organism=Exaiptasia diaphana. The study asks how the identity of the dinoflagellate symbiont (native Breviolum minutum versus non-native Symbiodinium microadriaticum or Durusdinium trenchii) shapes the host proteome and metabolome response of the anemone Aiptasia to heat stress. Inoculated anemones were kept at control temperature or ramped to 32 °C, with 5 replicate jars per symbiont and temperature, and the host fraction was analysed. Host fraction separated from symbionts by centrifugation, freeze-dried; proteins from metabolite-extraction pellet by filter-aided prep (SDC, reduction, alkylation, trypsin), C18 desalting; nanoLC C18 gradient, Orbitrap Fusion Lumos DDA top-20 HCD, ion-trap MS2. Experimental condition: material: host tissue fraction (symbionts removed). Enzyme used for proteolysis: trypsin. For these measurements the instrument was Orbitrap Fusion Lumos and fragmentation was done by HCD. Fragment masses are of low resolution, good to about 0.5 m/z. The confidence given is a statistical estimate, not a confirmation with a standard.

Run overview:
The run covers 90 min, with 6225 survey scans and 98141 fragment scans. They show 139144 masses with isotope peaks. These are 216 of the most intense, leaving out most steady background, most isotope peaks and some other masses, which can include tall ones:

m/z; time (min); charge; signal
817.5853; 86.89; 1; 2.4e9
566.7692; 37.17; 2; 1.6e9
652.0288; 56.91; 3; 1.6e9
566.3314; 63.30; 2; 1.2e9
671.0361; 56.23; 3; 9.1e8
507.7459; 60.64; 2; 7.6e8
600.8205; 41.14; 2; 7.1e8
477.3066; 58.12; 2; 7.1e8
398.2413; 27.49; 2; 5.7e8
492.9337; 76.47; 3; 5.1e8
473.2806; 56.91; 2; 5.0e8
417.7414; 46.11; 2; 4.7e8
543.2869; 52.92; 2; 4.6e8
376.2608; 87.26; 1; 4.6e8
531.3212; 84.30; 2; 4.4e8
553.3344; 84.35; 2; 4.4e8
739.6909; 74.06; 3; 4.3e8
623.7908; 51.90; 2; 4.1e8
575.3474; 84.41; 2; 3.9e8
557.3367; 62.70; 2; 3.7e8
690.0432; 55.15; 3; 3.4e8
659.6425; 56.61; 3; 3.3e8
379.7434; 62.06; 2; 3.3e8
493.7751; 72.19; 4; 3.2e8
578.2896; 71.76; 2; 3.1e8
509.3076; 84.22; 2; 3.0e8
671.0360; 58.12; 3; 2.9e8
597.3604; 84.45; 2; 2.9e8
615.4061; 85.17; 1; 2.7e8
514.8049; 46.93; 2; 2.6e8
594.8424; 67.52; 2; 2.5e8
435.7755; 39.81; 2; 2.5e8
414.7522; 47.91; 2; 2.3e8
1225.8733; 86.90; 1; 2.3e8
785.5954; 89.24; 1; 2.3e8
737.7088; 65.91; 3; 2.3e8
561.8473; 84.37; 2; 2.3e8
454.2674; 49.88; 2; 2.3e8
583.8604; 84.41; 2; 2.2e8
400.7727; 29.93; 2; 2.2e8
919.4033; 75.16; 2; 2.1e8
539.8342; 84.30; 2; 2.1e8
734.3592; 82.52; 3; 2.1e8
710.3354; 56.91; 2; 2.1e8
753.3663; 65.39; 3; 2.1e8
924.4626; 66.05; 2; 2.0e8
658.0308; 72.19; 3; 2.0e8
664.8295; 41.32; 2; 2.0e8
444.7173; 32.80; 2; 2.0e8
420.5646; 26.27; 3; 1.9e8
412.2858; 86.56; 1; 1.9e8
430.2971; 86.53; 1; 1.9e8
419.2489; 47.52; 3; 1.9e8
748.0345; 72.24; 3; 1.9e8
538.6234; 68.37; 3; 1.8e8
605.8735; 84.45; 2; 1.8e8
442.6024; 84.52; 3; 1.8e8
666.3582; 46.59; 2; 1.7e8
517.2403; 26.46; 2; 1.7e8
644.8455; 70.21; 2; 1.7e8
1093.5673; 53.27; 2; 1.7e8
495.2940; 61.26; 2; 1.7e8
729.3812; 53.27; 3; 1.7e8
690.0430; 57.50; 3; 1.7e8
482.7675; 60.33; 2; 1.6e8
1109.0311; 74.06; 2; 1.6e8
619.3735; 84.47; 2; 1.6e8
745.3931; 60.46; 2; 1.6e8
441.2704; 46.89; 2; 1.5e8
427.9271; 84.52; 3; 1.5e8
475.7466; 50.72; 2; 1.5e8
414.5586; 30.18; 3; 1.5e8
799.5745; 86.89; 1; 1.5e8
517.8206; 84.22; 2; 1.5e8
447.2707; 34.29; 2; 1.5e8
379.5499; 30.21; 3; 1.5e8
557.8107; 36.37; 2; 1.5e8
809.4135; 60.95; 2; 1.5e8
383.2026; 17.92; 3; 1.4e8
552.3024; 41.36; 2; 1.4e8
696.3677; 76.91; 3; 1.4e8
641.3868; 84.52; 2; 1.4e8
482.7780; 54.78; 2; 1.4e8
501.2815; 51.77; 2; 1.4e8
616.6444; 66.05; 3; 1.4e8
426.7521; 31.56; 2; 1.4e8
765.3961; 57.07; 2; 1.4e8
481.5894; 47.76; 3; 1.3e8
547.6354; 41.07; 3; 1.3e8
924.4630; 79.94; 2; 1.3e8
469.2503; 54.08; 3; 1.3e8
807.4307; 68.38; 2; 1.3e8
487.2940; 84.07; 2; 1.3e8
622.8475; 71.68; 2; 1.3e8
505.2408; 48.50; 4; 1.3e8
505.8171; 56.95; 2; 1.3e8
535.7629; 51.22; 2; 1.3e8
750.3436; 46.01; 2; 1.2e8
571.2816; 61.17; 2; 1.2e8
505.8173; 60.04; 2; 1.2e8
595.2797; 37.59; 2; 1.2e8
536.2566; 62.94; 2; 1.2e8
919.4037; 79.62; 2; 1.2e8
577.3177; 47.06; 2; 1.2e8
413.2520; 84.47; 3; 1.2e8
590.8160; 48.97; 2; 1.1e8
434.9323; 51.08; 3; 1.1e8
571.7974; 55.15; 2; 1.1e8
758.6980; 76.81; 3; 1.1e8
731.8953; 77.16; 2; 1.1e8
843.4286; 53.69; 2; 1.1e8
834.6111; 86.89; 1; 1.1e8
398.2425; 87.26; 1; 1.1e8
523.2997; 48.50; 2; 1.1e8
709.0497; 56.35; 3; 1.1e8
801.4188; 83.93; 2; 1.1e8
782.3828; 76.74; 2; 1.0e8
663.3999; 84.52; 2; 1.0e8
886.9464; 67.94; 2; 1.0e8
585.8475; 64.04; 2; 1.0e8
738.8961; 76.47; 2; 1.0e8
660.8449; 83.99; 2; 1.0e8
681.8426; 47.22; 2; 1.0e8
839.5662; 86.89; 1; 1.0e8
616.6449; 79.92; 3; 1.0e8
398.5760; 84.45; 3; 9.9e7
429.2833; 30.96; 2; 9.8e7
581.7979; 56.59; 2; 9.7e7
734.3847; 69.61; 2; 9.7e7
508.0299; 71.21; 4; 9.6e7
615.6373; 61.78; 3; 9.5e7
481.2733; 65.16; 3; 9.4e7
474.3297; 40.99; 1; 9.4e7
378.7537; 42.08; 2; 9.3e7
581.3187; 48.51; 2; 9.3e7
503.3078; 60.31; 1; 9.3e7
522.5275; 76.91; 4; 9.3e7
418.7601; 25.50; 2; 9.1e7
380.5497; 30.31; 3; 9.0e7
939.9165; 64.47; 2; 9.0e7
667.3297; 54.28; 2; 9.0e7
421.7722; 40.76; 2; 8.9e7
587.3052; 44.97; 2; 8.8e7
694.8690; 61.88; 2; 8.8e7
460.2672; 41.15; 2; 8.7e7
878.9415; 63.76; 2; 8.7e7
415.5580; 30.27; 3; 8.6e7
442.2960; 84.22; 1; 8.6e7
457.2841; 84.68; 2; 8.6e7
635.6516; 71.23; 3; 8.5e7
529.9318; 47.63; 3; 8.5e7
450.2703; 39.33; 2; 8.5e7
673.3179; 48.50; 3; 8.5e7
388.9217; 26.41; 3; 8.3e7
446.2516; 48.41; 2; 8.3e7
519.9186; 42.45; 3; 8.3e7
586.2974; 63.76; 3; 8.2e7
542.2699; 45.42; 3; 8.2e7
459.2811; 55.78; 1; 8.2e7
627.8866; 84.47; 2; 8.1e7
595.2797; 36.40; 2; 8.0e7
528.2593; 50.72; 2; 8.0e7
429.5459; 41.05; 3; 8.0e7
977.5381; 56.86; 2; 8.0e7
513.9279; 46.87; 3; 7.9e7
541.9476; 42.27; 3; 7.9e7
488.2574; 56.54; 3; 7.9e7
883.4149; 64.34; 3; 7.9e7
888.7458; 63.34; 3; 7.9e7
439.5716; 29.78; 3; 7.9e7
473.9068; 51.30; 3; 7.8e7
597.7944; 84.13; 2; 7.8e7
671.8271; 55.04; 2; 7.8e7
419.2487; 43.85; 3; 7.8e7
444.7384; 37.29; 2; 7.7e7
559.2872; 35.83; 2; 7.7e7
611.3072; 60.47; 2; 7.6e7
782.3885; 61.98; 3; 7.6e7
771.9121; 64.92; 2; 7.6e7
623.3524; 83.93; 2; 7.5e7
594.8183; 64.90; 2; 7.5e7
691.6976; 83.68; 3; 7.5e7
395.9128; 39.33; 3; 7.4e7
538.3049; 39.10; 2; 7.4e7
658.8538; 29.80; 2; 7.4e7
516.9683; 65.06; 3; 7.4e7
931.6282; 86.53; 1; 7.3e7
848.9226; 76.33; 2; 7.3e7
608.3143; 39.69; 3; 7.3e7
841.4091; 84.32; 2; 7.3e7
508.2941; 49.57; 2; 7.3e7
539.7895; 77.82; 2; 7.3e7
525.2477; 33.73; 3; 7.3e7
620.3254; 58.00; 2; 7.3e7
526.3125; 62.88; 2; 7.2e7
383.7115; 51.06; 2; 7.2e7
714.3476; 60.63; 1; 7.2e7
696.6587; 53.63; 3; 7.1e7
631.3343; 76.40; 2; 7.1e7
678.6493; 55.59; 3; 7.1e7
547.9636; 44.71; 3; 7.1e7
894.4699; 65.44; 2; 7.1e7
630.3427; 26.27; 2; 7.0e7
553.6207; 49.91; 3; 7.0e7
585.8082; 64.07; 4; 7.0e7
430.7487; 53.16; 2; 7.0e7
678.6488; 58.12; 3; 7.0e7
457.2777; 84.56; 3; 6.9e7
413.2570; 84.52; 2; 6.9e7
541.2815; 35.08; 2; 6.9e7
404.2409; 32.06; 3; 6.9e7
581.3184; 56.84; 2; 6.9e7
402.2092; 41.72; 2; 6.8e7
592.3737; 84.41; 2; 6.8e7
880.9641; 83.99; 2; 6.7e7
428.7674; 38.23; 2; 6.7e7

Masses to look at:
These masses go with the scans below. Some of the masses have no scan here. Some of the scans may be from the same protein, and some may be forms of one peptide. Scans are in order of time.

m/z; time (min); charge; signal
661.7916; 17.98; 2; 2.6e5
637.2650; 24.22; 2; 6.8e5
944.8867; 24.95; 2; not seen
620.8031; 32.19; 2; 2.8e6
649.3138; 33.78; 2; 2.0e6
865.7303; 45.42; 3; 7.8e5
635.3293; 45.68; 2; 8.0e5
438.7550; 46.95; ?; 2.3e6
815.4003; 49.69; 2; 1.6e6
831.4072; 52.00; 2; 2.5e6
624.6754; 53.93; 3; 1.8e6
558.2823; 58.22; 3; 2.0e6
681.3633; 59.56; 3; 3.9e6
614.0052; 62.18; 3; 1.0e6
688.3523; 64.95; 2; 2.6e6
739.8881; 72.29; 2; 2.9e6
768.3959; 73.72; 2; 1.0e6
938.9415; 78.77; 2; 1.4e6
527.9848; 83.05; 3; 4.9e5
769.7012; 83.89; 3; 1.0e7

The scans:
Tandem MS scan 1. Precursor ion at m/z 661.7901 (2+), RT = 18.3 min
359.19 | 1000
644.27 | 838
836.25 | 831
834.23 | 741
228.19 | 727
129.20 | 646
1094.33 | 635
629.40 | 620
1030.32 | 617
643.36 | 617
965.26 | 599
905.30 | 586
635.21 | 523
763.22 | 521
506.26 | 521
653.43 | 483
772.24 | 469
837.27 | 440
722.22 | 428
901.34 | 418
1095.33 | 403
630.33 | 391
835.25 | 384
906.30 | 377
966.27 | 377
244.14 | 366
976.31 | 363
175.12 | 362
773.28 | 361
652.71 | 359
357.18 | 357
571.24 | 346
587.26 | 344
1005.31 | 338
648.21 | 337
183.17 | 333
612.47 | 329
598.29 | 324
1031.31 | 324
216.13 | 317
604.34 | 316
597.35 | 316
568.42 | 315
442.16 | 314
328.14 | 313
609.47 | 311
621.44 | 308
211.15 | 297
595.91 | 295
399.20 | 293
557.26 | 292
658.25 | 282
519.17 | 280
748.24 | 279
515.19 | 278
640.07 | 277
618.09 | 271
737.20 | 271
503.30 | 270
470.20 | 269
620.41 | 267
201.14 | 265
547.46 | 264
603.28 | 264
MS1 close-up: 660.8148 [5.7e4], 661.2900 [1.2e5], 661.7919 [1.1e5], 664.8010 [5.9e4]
Marked peaks: y1 at 175.12, y3 at 359.19, y4 at 506.26, y5 at 635.21, y6 at 722.22, y7 at 836.25, y8 at 965.26, y9 at 1094.33, b2 at 228.19, b3 at 357.18, y5-NH3 at 618.09, y10-H2O(2+) at 595.91, b2-NH3 at 211.15, y7 M+1 at 837.27, y8 M+1 at 966.27, y9 M+1 at 1095.33
Call: LNEENSEM[Oxidation]PSR at M+1
Confidence: 0.99
Lower-ranked matches: n/a
Source protein: Peptidase S1 domain-containing protein (A0A913YTK2)

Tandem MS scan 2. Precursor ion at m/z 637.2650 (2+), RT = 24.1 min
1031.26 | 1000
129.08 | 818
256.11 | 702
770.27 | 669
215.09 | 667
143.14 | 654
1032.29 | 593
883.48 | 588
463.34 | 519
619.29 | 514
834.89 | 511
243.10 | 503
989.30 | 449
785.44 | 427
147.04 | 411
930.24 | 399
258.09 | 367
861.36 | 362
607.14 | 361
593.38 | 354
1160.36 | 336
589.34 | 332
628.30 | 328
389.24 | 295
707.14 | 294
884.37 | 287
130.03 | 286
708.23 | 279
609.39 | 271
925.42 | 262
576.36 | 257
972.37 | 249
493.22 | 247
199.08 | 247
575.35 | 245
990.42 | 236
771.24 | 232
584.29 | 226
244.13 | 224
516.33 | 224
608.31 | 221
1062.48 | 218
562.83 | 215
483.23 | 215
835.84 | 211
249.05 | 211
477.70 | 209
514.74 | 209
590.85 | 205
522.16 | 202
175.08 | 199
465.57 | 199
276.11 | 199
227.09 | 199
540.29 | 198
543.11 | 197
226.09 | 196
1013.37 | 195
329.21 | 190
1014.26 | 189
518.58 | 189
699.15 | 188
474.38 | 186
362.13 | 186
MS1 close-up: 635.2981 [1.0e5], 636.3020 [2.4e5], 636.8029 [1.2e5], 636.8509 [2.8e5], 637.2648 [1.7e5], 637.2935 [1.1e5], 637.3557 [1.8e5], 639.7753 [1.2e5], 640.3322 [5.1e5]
Marked peaks: y1 at 147.04, y2 at 276.11, y4 at 493.22, y5 at 607.14, y6 at 770.27, y7 at 930.24, y7(2+) at 465.57, y8 at 1031.26, y8(2+) at 516.33, y9 at 1160.36, b2 at 243.10, y1-H2O at 129.08, y2-H2O at 258.09, a2 at 215.09, precursor-H2O(2+) at 628.30, y6 M+1 at 771.24, y8 M+1 at 1032.29
Call: IETC[Carbamidomethyl]YNC[Carbamidomethyl]GEK
Confidence: 0.99
Lower-ranked matches: n/a
Source protein: CCHC-type domain-containing protein (A0A913WSU7)

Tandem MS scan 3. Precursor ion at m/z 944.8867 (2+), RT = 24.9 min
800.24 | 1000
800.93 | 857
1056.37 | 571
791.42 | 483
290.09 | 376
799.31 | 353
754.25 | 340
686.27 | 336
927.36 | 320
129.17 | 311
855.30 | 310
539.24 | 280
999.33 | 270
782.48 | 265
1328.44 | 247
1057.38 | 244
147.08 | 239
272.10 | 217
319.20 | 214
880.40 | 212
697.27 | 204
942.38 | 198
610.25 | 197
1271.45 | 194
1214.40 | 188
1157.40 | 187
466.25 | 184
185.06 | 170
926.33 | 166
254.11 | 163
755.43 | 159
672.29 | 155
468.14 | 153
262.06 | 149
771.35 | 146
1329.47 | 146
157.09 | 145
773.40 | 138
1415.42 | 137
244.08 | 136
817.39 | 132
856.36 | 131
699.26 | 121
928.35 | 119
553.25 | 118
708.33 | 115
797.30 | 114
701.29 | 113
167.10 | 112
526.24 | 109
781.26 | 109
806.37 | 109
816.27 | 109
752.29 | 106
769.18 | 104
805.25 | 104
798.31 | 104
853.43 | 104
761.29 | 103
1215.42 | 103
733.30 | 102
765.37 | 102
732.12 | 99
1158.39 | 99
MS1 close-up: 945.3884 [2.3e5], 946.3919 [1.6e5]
Marked peaks: y1 at 147.08, y2 at 262.06, y3 at 319.20, y4 at 466.25, y5 at 553.25, y6 at 610.25, y7 at 697.27, y8 at 754.25, y9 at 855.30, y10 at 942.38, y11 at 999.33, y12 at 1056.37, y13 at 1157.40, y14 at 1214.40, y15 at 1271.45, y16 at 1328.44, y17 at 1415.42, y17(2+) at 708.33, y19(2+) at 800.24, y20(2+) at 880.40, b2 at 290.09, b8 at 732.12, y1-H2O at 129.17, y2-H2O at 244.08, y19-H2O(2+) at 791.42, a9 at 805.25, y8 M+1 at 755.43, y9 M+1 at 856.36, y12 M+1 at 1057.38, y13 M+1 at 1158.39, y14 M+1 at 1215.42, y16 M+1 at 1329.47
Call: EC[Carbamidomethyl]PSSGGGTGGSTGSGSFGDK
Confidence: 0.99
Lower-ranked matches: n/a
Source protein: CCHC-type domain-containing protein (A0A913WSU7)

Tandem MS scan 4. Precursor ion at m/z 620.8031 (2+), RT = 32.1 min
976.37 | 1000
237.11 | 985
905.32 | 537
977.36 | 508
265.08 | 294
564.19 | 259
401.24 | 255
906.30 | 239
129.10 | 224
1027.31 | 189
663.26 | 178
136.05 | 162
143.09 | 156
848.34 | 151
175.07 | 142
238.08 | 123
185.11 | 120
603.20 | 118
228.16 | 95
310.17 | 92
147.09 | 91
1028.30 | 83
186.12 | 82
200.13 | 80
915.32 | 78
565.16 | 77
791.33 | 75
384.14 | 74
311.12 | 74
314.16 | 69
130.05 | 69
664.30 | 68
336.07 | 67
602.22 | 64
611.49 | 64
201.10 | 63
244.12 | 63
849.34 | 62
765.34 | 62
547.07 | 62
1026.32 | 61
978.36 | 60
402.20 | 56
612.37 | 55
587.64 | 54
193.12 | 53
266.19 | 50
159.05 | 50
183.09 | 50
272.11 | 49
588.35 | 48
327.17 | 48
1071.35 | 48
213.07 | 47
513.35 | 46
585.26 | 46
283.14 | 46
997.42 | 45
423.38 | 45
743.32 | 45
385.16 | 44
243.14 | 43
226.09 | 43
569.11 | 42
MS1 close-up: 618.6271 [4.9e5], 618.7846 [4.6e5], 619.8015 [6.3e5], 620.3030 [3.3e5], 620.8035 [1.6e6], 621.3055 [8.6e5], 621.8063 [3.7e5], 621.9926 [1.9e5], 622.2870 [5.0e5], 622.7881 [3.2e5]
Marked peaks: y1 at 175.07, y3 at 401.24, y4 at 564.19, y5 at 663.26, y6 at 791.33, y7 at 848.34, y8 at 905.32, y9 at 976.37, b2 at 265.08, b3 at 336.07, y3-NH3 at 384.14, a2 at 237.11, Y immonium at 136.05, y3 M+1 at 402.20, y4 M+1 at 565.16, y5 M+1 at 664.30, y7 M+1 at 849.34, y8 M+1 at 906.30, y9 M+1 at 977.36
Call: TYAGGQVYPER
Confidence: 0.99
Lower-ranked matches: n/a
Source protein: thioredoxin-dependent peroxiredoxin (A0A913Y539)

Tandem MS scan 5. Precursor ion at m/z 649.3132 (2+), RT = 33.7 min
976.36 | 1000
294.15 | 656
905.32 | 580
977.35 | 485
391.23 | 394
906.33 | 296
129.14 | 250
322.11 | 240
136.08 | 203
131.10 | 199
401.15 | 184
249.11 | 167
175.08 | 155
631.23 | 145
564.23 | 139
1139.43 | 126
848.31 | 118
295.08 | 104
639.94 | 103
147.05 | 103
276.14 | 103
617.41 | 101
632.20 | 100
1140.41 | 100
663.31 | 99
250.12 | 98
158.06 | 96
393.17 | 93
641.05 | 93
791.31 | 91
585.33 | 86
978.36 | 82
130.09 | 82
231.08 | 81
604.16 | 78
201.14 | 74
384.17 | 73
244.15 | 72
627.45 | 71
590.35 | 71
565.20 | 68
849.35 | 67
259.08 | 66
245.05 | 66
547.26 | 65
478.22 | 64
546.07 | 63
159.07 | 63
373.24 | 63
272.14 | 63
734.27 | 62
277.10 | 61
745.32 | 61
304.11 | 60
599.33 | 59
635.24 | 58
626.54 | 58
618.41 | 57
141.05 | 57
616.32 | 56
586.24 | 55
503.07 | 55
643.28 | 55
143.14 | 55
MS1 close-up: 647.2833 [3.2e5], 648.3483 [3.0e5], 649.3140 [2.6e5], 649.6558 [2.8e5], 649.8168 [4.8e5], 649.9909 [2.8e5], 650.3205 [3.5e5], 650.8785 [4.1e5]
Relative to scan 4, the neutral mass is about 57.02 Da heavier. The peaks in common include scan 4's y1, y3, y4, y5, y6, y7, y8 and y9. Shifted by that mass: scan 4's b2 to 322.11, b3 to 393.17.
Marked peaks: y1 at 175.08, y3 at 401.15, y4 at 564.23, y5 at 663.31, y6 at 791.31, y7 at 848.31, y8 at 905.32, y9 at 976.36, y10 at 1139.43, b1 at 159.07, b2 at 322.11, b3 at 393.17, b6 at 635.24, b7 at 734.27, y1-NH3 at 158.06, y3-NH3 at 384.17, y4-NH3 at 547.26, a1 at 131.10, a2 at 294.15, Y immonium at 136.08, y4 M+1 at 565.20, y7 M+1 at 849.35, y8 M+1 at 906.33, y9 M+1 at 977.35, y10 M+1 at 1140.41
Call: [Carbamidomethyl]-TYAGGQVYPER
Confidence: 0.80
Lower-ranked matches: n/a
Source protein: thioredoxin-dependent peroxiredoxin (A0A913Y539), if the peptide is right

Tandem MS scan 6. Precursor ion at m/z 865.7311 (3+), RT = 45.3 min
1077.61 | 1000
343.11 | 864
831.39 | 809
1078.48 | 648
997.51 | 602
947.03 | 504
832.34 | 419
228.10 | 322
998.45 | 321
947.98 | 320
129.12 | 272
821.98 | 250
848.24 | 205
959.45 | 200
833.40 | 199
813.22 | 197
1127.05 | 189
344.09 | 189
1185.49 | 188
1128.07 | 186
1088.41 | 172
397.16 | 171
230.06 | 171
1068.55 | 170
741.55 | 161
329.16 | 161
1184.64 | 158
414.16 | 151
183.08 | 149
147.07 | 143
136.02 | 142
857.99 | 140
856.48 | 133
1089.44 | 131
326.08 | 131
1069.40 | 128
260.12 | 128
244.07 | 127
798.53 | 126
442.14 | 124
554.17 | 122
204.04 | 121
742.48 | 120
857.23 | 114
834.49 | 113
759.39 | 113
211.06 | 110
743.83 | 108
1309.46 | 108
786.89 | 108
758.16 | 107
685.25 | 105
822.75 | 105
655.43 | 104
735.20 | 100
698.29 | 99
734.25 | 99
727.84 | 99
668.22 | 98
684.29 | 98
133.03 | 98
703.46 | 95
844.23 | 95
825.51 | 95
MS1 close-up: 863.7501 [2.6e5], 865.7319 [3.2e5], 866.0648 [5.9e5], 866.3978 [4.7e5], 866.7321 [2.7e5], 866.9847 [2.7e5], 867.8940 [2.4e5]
Marked peaks: y1 at 147.07, y2 at 260.12, y8 at 734.25, y9 at 831.39, y10 at 959.45, y11 at 1088.41, y14(2+) at 698.29, y16(2+) at 821.98, y18(2+) at 947.03, y19(2+) at 997.51, y20(2+) at 1077.61, y21(2+) at 1127.05, y22(2+) at 1184.64, b2 at 228.10, b3 at 343.11, b4 at 442.14, y17-H2O(2+) at 856.48, y20-H2O(2+) at 1068.55, b2-NH3 at 211.06, b3-NH3 at 326.08, b6-H2O at 685.25, b7-H2O at 848.24, a4 at 414.16, Y immonium at 136.02, y9 M+1 at 832.34, y11 M+1 at 1089.44
Call: LNDVC[Carbamidomethyl]TYSC[Carbamidomethyl]SSGYEKPSGAGTTLK
Confidence: 0.99
Lower-ranked matches: n/a
Source protein: Sushi, von Willebrand factor type A, EGF and pentraxin domain-containing protein 1-like (A0A913XUV3)

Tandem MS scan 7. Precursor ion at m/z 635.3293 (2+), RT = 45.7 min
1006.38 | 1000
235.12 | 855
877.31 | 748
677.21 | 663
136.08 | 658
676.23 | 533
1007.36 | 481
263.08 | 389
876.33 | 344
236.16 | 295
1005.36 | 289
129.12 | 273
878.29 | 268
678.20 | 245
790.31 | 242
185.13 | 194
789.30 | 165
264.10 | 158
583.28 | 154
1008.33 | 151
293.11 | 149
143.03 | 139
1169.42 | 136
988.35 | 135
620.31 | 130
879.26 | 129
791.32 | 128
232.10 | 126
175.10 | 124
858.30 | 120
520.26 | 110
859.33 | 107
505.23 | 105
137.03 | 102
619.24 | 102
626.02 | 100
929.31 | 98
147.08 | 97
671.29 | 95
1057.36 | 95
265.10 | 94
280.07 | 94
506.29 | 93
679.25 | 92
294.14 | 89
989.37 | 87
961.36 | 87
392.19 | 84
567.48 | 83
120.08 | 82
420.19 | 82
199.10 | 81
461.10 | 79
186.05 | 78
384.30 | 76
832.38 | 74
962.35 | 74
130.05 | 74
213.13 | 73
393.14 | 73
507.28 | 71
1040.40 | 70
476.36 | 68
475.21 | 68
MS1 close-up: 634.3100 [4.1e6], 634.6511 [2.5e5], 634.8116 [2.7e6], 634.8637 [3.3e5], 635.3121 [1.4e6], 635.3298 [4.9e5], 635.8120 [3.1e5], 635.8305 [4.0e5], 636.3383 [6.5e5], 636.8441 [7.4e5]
Marked peaks: y1 at 147.08, y3 at 420.19, y4 at 583.28, y6 at 858.30, y7 at 929.31, y8 at 1057.36, b2 at 213.13, y1-H2O at 129.12, y8-NH3 at 1040.40, b7-H2O at 832.38, a2 at 185.13, a4 at 384.30, F immonium at 120.08, Y immonium at 136.08
Call: LVQAFQYTD[Carbamidomethyl]K
Confidence: 0.40
Lower-ranked matches: n/a
Source protein: thioredoxin-dependent peroxiredoxin (A0A913Y539), if the peptide is right

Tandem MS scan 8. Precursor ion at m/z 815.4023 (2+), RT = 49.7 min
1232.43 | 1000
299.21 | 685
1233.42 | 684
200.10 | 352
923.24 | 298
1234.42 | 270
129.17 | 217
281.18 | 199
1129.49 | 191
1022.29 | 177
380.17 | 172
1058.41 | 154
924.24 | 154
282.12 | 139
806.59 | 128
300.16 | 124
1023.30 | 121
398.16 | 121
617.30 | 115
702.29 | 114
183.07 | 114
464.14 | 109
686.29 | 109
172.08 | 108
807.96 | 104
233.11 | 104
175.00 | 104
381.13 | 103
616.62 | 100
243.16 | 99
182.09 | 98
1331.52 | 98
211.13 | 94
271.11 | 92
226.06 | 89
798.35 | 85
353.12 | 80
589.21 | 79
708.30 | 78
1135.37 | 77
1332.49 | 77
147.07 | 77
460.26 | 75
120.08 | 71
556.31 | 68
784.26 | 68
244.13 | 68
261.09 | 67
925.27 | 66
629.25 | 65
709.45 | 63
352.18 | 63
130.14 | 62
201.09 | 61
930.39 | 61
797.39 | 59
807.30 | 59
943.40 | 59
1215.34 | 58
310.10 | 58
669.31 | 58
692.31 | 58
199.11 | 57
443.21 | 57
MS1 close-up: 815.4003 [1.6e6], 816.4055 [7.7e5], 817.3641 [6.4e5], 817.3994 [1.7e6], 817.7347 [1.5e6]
Marked peaks: y1 at 175.00, y3 at 464.14, y5 at 708.30, y7 at 923.24, y8 at 1022.29, y9 at 1135.37, y10 at 1232.43, y10(2+) at 616.62, y11 at 1331.52, b2 at 200.10, b3 at 299.21, b4 at 398.16, y10-NH3 at 1215.34, b2-H2O at 182.09, b2-NH3 at 183.07, b3-H2O at 281.18, b4-H2O at 380.17, a2 at 172.08, a3 at 271.11, precursor-H2O(2+) at 806.59, y7 M+1 at 924.24, y8 M+1 at 1023.30, y10 M+1 at 1233.42, y11 M+1 at 1332.49
Call: QAVVPLVSQEDC[Carbamidomethyl]ER
Confidence: 0.99
Lower-ranked matches: n/a
Source protein: Peptidase S1 domain-containing protein (A0A913YTK2)

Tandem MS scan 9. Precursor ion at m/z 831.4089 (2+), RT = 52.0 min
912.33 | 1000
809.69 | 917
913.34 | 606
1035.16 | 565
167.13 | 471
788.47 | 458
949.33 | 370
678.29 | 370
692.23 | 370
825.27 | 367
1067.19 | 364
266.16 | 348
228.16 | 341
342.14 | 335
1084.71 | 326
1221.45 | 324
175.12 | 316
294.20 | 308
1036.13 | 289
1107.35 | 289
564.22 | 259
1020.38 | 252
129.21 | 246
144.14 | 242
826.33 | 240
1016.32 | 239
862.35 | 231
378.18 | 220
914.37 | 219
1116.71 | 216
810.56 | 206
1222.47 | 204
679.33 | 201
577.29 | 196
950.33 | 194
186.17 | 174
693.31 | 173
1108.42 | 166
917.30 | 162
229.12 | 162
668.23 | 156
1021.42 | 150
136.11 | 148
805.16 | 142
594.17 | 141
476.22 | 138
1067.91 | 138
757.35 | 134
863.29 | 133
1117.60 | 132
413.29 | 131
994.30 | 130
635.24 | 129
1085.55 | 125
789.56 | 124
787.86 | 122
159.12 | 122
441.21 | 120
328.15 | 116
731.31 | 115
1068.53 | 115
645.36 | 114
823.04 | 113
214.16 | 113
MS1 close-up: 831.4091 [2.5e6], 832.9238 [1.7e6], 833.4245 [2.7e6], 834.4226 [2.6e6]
Marked peaks: y3 at 378.18, y4 at 564.22, y5 at 635.24, y6 at 692.23, y8 at 862.35, y9 at 949.33, y10 at 1020.38, y11 at 1107.35, y12 at 1221.45, b2 at 228.16, b3 at 342.14, b4 at 441.21, W immonium at 159.12, y6 M+1 at 693.31, y8 M+1 at 863.29, y9 M+1 at 950.33, y10 M+1 at 1021.42, y11 M+1 at 1108.42, y12 M+1 at 1222.47
Call: LNNVNSASGIGAWC[Carbamidomethyl]AK
Confidence: 0.99
Lower-ranked matches: n/a
Source protein: Sushi, von Willebrand factor type A, EGF and pentraxin domain-containing protein 1-like (A0A913XUV3)

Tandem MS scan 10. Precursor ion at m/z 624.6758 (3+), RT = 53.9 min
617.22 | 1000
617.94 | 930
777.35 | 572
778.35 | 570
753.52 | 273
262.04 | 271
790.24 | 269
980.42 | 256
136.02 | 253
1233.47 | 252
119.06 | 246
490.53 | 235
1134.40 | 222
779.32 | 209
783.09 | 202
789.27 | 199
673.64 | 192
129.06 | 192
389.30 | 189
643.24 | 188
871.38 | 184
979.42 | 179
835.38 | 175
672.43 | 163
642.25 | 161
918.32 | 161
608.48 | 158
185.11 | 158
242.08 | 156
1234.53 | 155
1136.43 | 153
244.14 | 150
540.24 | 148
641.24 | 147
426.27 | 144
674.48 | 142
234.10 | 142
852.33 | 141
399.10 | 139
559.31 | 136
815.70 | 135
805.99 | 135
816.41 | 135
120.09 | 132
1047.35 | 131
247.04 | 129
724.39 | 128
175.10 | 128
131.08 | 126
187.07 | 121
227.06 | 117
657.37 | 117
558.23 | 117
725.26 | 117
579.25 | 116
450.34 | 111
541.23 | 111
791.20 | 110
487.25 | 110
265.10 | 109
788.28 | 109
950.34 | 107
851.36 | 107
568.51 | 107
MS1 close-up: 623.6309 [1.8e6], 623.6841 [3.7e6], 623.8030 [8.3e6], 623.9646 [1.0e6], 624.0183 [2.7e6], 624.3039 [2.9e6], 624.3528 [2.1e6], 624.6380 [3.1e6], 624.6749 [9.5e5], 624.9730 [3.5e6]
Marked peaks: y2 at 244.14, y4 at 487.25, y8 at 871.38, y11(2+) at 579.25, y16(2+) at 816.41, b2 at 242.08, y1-H2O at 129.06, y2-NH3 at 227.06, b16-H2O(2+) at 805.99
Call: LQTGQSTADVSALLDKPK
Confidence: 0.90
Lower-ranked matches: n/a
Source protein: Sushi, von Willebrand factor type A, EGF and pentraxin domain-containing protein 1-like (A0A913XUV3)

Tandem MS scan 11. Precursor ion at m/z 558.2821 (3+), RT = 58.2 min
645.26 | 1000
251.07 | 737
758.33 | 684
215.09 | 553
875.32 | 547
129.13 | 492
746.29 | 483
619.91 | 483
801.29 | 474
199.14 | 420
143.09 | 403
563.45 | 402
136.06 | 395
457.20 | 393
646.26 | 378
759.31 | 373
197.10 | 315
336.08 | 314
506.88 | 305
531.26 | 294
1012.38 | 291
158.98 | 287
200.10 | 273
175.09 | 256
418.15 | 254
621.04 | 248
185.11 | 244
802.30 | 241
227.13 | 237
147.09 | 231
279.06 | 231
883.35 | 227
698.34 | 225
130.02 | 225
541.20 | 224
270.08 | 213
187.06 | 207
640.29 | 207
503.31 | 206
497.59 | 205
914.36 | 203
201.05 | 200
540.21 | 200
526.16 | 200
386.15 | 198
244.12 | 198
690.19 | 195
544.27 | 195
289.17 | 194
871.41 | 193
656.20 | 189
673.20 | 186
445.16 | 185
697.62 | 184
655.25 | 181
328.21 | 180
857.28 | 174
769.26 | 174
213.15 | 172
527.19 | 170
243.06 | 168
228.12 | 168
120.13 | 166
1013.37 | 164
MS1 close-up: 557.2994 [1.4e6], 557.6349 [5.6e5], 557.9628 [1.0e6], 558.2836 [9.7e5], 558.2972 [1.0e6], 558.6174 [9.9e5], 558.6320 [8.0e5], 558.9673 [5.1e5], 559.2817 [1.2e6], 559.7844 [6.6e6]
Marked peaks: y1 at 175.09, y5 at 640.29, y6 at 769.26, y7 at 883.35, y8 at 1012.38, y8(2+) at 506.88, y9(2+) at 563.45, y10(2+) at 619.91, y12(2+) at 698.34, b2 at 279.06, b3 at 336.08, y2-H2O at 270.08, a2 at 251.07, Y immonium at 136.06, y8 M+1 at 1013.37
Call: DYGVLLENEGH[Carbamidomethyl]TLR
Confidence: 0.60
Lower-ranked matches: DYGVLLENE[Carbamidomethyl]GHTLR 0.05
Source protein: thioredoxin-dependent peroxiredoxin (A0A913Y539), if the peptide is right

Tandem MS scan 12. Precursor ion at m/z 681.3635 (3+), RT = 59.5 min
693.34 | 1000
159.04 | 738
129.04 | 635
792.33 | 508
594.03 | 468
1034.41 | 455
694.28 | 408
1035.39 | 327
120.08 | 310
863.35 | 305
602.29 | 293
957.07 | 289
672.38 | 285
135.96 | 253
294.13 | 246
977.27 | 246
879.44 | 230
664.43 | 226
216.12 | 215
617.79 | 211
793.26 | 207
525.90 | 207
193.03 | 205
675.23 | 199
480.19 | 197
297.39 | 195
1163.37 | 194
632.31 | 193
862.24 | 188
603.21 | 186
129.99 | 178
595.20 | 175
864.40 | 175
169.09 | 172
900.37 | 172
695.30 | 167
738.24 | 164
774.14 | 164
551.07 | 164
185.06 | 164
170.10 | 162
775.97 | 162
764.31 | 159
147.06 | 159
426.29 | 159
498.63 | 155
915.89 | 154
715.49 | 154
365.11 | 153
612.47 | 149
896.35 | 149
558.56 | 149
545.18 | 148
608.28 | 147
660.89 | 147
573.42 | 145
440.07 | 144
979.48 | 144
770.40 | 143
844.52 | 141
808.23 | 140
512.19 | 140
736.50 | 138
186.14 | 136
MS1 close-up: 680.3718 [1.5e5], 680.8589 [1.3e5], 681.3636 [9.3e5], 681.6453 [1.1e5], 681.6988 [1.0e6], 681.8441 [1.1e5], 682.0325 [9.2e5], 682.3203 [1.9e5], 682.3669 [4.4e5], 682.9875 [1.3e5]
Marked peaks: y1 at 147.06, y2 at 294.13, y4 at 480.19, y5 at 594.03, y7 at 792.33, y8 at 863.35, y9 at 977.27, y10 at 1034.41, y11 at 1163.37, b4 at 426.29, b8 at 879.44, b8(2+) at 440.07, y1-H2O at 129.04, b7 or y6 at 693.34, F immonium at 120.08, W immonium at 159.04, y5 M+1 at 595.20, y7 M+1 at 793.26, y8 M+1 at 864.40, y10 M+1 at 1035.39
Call: ISKPAPVWEGNAVVNGEFK
Confidence: 0.99
Lower-ranked matches: n/a
Source protein: thioredoxin-dependent peroxiredoxin (A0A913Y539)

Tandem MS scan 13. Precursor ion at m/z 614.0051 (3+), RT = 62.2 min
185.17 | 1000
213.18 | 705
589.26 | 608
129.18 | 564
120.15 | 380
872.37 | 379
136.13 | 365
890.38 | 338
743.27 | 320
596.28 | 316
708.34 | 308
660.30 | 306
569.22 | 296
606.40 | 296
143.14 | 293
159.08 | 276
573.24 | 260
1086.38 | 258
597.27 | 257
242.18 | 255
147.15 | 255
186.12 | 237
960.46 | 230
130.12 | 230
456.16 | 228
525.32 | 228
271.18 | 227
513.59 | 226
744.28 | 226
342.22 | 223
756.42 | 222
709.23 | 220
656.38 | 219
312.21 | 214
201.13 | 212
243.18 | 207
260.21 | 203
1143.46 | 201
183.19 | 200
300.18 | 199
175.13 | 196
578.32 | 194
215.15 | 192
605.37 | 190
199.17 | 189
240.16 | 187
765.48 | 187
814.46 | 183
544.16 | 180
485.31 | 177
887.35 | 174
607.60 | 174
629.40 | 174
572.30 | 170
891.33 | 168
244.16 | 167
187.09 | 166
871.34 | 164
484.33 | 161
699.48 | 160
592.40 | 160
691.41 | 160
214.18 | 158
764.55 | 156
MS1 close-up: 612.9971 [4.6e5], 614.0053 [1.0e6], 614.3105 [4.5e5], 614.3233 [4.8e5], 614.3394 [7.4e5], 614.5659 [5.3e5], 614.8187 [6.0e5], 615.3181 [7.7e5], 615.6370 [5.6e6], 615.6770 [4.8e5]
Marked peaks: y1 at 147.15, y2 at 260.21, y5 at 569.22, y7 at 743.27, y8 at 890.38, y10 at 1086.38, y10(2+) at 544.16, y11 at 1143.46, y11(2+) at 572.30, y12(2+) at 629.40, y14(2+) at 708.34, y16(2+) at 814.46, y17(2+) at 871.34, b2 at 213.18, b3 at 312.21, y1-H2O at 129.18, y2-H2O at 242.18, y8-H2O at 872.37, a2 at 185.17, a5 at 484.33, F immonium at 120.15, y8 M+1 at 891.33
Call: VIVLSANGPVFSSGHDLK
Confidence: 0.99
Lower-ranked matches: n/a
Source protein: Enoyl-CoA hydratase domain-containing protein 3, mitochondrial (A0A913WWY8)

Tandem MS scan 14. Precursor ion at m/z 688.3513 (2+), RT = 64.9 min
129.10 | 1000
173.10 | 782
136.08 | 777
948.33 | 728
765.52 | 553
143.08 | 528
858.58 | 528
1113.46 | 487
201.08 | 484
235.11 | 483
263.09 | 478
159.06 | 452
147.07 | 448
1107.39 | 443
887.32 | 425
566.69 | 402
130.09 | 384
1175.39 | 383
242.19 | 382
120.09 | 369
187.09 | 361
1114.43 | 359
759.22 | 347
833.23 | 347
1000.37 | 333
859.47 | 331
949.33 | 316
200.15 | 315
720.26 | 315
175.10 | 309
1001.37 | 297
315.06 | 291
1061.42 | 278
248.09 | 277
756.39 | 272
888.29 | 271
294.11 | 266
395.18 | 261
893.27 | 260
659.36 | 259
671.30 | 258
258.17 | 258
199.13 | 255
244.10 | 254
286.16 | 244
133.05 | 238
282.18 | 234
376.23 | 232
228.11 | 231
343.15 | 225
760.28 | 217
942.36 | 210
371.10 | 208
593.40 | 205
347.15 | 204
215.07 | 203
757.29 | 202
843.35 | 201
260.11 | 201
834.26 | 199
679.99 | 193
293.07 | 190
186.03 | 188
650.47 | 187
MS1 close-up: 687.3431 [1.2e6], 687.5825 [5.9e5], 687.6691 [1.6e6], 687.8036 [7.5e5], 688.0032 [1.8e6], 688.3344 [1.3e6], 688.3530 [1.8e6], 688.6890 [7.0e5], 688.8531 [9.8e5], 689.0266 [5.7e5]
Marked peaks: y1 at 147.07, y2 at 260.11, y6 at 720.26, y7 at 833.23, y8 at 948.33, y9 at 1061.42, y10 at 1175.39, b2 at 201.08, b3 at 315.06, y1-H2O at 129.10, y2-H2O at 242.19, y3-H2O at 371.10, a2 at 173.10, y7 M+1 at 834.26, y8 M+1 at 949.33
Call: SLNLDLSDEELK
Confidence: 0.99
Lower-ranked matches: n/a
Source protein: Amidase domain-containing protein (A0A913YBZ7)

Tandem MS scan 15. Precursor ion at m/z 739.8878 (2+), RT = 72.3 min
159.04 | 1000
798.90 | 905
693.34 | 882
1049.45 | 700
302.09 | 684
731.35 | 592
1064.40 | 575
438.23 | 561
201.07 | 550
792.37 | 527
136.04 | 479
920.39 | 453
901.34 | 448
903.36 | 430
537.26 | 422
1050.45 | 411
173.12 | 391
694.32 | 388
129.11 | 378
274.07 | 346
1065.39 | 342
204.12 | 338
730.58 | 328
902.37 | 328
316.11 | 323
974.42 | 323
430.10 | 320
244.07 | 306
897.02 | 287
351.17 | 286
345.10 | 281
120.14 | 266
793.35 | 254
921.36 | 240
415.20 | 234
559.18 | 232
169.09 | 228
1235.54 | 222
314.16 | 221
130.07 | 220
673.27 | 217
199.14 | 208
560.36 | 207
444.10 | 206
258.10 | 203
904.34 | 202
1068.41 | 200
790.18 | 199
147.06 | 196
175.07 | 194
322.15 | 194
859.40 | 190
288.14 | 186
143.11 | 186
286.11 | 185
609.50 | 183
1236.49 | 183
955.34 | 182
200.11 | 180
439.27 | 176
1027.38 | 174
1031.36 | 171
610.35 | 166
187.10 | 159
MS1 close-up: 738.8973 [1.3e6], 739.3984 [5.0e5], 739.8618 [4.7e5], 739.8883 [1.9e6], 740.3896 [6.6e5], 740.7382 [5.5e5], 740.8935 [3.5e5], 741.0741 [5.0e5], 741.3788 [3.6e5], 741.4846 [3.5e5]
Marked peaks: y1 at 147.06, y2 at 204.12, y3 at 351.17, y4 at 438.23, y5 at 537.26, y7 at 693.34, y8 at 792.37, y9 at 920.39, y10 at 1049.45, y11 at 1235.54, b3 at 244.07, b4 at 430.10, b5 at 559.18, y1-H2O at 129.11, y2-NH3 at 187.10, precursor-H2O(2+) at 730.58, F immonium at 120.14, W immonium at 159.04, y4 M+1 at 439.27, y7 M+1 at 694.32, y8 M+1 at 793.35, y9 M+1 at 921.36, y10 M+1 at 1050.45, y11 M+1 at 1236.49
Call: SGVWEQVGVVSFGK
Confidence: 0.99
Lower-ranked matches: n/a
Source protein: Peptidase S1 domain-containing protein (A0A913YTK2)

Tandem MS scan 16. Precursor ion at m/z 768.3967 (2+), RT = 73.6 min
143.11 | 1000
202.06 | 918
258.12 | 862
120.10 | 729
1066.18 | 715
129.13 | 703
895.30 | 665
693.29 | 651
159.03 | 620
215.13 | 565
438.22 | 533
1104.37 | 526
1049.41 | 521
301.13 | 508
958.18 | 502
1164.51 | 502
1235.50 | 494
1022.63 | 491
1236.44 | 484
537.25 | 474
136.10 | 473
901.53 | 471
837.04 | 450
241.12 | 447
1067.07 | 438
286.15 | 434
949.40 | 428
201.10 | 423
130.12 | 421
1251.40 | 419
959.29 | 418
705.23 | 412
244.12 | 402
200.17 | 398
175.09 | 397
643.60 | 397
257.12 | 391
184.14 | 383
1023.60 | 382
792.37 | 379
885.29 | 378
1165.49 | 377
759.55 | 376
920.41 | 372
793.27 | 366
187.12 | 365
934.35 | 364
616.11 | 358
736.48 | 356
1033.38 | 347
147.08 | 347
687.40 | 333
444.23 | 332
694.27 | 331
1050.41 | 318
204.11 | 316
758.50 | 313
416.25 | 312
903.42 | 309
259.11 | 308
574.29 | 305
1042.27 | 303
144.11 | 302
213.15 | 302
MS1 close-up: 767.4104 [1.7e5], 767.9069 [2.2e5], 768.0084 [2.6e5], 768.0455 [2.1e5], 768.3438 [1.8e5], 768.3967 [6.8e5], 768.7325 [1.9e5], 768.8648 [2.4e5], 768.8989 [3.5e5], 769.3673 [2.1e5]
Relative to scan 15, the neutral mass is about 57.02 Da heavier. The peaks in common include that scan's y2, y4, y5, y7, y8, y9, y10 and y11. Moved by the same mass: scan 15's b3 to 301.13, b5 to 616.11.
Marked peaks: y1 at 147.08, y2 at 204.11, y4 at 438.22, y5 at 537.25, y7 at 693.29, y8 at 792.37, y9 at 920.41, y10 at 1049.41, y11 at 1235.50, b2 at 202.06, b3 at 301.13, b5 at 616.11, precursor-H2O(2+) at 759.55, F immonium at 120.10, W immonium at 159.03, y7 M+1 at 694.27, y10 M+1 at 1050.41, y11 M+1 at 1236.44
Call: [Carbamidomethyl]-SGVWEQVGVVSFGK
Confidence: 0.75
Lower-ranked matches: n/a
Source protein: Peptidase S1 domain-containing protein (A0A913YTK2), if the peptide is right

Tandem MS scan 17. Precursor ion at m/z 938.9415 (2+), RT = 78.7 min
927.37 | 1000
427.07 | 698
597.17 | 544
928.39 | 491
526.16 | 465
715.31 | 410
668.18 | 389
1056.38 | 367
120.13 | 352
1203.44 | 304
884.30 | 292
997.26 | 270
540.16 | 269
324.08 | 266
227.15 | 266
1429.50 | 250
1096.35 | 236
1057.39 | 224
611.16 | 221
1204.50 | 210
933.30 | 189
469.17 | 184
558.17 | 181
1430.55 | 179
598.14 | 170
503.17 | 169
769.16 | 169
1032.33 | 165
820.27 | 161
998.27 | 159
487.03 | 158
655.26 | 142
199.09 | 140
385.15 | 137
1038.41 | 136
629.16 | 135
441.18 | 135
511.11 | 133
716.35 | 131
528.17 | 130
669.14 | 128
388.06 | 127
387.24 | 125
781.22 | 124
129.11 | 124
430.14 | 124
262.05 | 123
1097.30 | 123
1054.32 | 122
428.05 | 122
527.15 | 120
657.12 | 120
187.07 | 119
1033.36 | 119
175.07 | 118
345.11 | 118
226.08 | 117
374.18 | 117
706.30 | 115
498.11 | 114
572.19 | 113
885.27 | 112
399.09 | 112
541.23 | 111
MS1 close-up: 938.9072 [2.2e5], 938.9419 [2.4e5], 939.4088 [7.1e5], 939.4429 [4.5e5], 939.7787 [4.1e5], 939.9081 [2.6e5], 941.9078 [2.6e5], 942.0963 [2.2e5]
Marked peaks: y1 at 175.07, y3 at 387.24, y6 at 715.31, y8 at 927.37, y9 at 1056.38, y10 at 1203.44, y12 at 1429.50, b2 at 187.07, y9-H2O at 1038.41, b4-H2O at 430.14, b5-NH3 at 528.17, b6-NH3 at 657.12, b8-NH3 at 933.30, F immonium at 120.13, y6 M+1 at 716.35, y8 M+1 at 928.39, y9 M+1 at 1057.39, y10 M+1 at 1204.50, y12 M+1 at 1430.55
Call: EGFNPEFEPDVNDLVR
Confidence: 0.99
Lower-ranked matches: n/a
Source protein: Amidase domain-containing protein (A0A913YBZ7)

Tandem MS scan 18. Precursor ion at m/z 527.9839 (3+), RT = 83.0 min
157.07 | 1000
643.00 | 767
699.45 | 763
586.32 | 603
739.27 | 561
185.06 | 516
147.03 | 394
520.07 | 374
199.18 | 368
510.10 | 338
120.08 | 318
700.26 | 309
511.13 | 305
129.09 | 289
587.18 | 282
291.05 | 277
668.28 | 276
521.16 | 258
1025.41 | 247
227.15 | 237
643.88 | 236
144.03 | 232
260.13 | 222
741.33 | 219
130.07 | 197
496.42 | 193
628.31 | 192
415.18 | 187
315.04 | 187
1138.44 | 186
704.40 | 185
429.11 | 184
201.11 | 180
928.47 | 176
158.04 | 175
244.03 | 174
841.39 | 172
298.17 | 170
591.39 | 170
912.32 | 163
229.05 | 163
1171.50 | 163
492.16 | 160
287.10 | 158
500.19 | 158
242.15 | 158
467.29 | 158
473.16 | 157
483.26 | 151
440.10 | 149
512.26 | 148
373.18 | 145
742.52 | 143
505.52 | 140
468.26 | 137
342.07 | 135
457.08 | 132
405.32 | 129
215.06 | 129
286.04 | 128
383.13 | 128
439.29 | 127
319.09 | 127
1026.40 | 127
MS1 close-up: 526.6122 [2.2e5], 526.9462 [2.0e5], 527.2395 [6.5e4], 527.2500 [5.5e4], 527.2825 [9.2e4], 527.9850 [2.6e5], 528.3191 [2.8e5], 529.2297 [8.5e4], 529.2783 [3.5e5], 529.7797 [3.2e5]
Marked peaks: y1 at 147.03, y2 at 260.13, y3 at 373.18, y5 at 591.39, y6 at 704.40, y7 at 841.39, y8 at 928.47, y10 at 1171.50, y10(2+) at 586.32, y11(2+) at 643.00, y11(3+) at 429.11, y12(2+) at 699.45, b2 at 185.06, b3 at 298.17, b7 at 741.33, b9(2+) at 496.42, y2-H2O at 242.15, a2 at 157.07, F immonium at 120.08
Call: ALLLDQSHLAFLLK
Confidence: 0.99
Lower-ranked matches: n/a
Source protein: Uncharacterized protein (A0A913XE67)

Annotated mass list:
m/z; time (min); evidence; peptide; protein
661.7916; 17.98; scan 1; LNEENSEM[Oxidation]PSR at M+1; Peptidase S1 domain-containing protein (A0A913YTK2)
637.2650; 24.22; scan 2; IETC[Carbamidomethyl]YNC[Carbamidomethyl]GEK; CCHC-type domain-containing protein (A0A913WSU7)
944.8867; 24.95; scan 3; EC[Carbamidomethyl]PSSGGGTGGSTGSGSFGDK; CCHC-type domain-containing protein (A0A913WSU7)
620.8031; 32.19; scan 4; TYAGGQVYPER; thioredoxin-dependent peroxiredoxin (A0A913Y539)
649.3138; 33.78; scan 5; [Carbamidomethyl]-TYAGGQVYPER (uncertain); thioredoxin-dependent peroxiredoxin (A0A913Y539), if the peptide is right
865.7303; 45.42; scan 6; LNDVC[Carbamidomethyl]TYSC[Carbamidomethyl]SSGYEKPSGAGTTLK; Sushi, von Willebrand factor type A, EGF and pentraxin domain-containing protein 1-like (A0A913XUV3)
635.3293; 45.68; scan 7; LVQAFQYTD[Carbamidomethyl]K (only a guess); thioredoxin-dependent peroxiredoxin (A0A913Y539), if the peptide is right
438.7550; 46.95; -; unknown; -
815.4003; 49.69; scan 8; QAVVPLVSQEDC[Carbamidomethyl]ER; Peptidase S1 domain-containing protein (A0A913YTK2)
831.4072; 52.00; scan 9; LNNVNSASGIGAWC[Carbamidomethyl]AK; Sushi, von Willebrand factor type A, EGF and pentraxin domain-containing protein 1-like (A0A913XUV3)
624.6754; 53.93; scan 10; LQTGQSTADVSALLDKPK; Sushi, von Willebrand factor type A, EGF and pentraxin domain-containing protein 1-like (A0A913XUV3)
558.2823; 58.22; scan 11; DYGVLLENEGH[Carbamidomethyl]TLR (uncertain); thioredoxin-dependent peroxiredoxin (A0A913Y539), if the peptide is right
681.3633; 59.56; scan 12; ISKPAPVWEGNAVVNGEFK; thioredoxin-dependent peroxiredoxin (A0A913Y539)
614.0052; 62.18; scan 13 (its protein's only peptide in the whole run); VIVLSANGPVFSSGHDLK; Enoyl-CoA hydratase domain-containing protein 3, mitochondrial (A0A913WWY8) (rests on one peptide)
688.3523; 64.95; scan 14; SLNLDLSDEELK; Amidase domain-containing protein (A0A913YBZ7)
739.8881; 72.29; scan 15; SGVWEQVGVVSFGK; Peptidase S1 domain-containing protein (A0A913YTK2)
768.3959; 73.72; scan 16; [Carbamidomethyl]-SGVWEQVGVVSFGK (uncertain); Peptidase S1 domain-containing protein (A0A913YTK2), if the peptide is right
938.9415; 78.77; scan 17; EGFNPEFEPDVNDLVR; Amidase domain-containing protein (A0A913YBZ7)
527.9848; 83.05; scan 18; ALLLDQSHLAFLLK; Uncharacterized protein (A0A913XE67)
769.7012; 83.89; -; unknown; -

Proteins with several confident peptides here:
- Scans 1, 8 and 15: 3 peptides of Peptidase S1 domain-containing protein (A0A913YTK2). These scans cover residues 533-543, 546-559 and 595-608 of its 636 residues. Scan 16 may belong here too.
- Scans 2 and 3: 2 peptides of CCHC-type domain-containing protein (A0A913WSU7). These scans cover residues 18-38 and 101-110 of its 214 residues.
- Scans 4 and 12: 2 peptides of thioredoxin-dependent peroxiredoxin (A0A913Y539). These scans cover residues 31-41 and 56-74 of its 252 residues. Scans 5, 7 and 11 may belong here too.
- Scans 6, 9 and 10: 3 peptides of Sushi, von Willebrand factor type A, EGF and pentraxin domain-containing protein 1-like (A0A913XUV3). These scans cover residues 52-67, 553-576 and 674-691 of its 1118 residues.
- Scans 14 and 17: 2 peptides of Amidase domain-containing protein (A0A913YBZ7). These scans cover residues 35-46 and 640-655 of its 856 residues.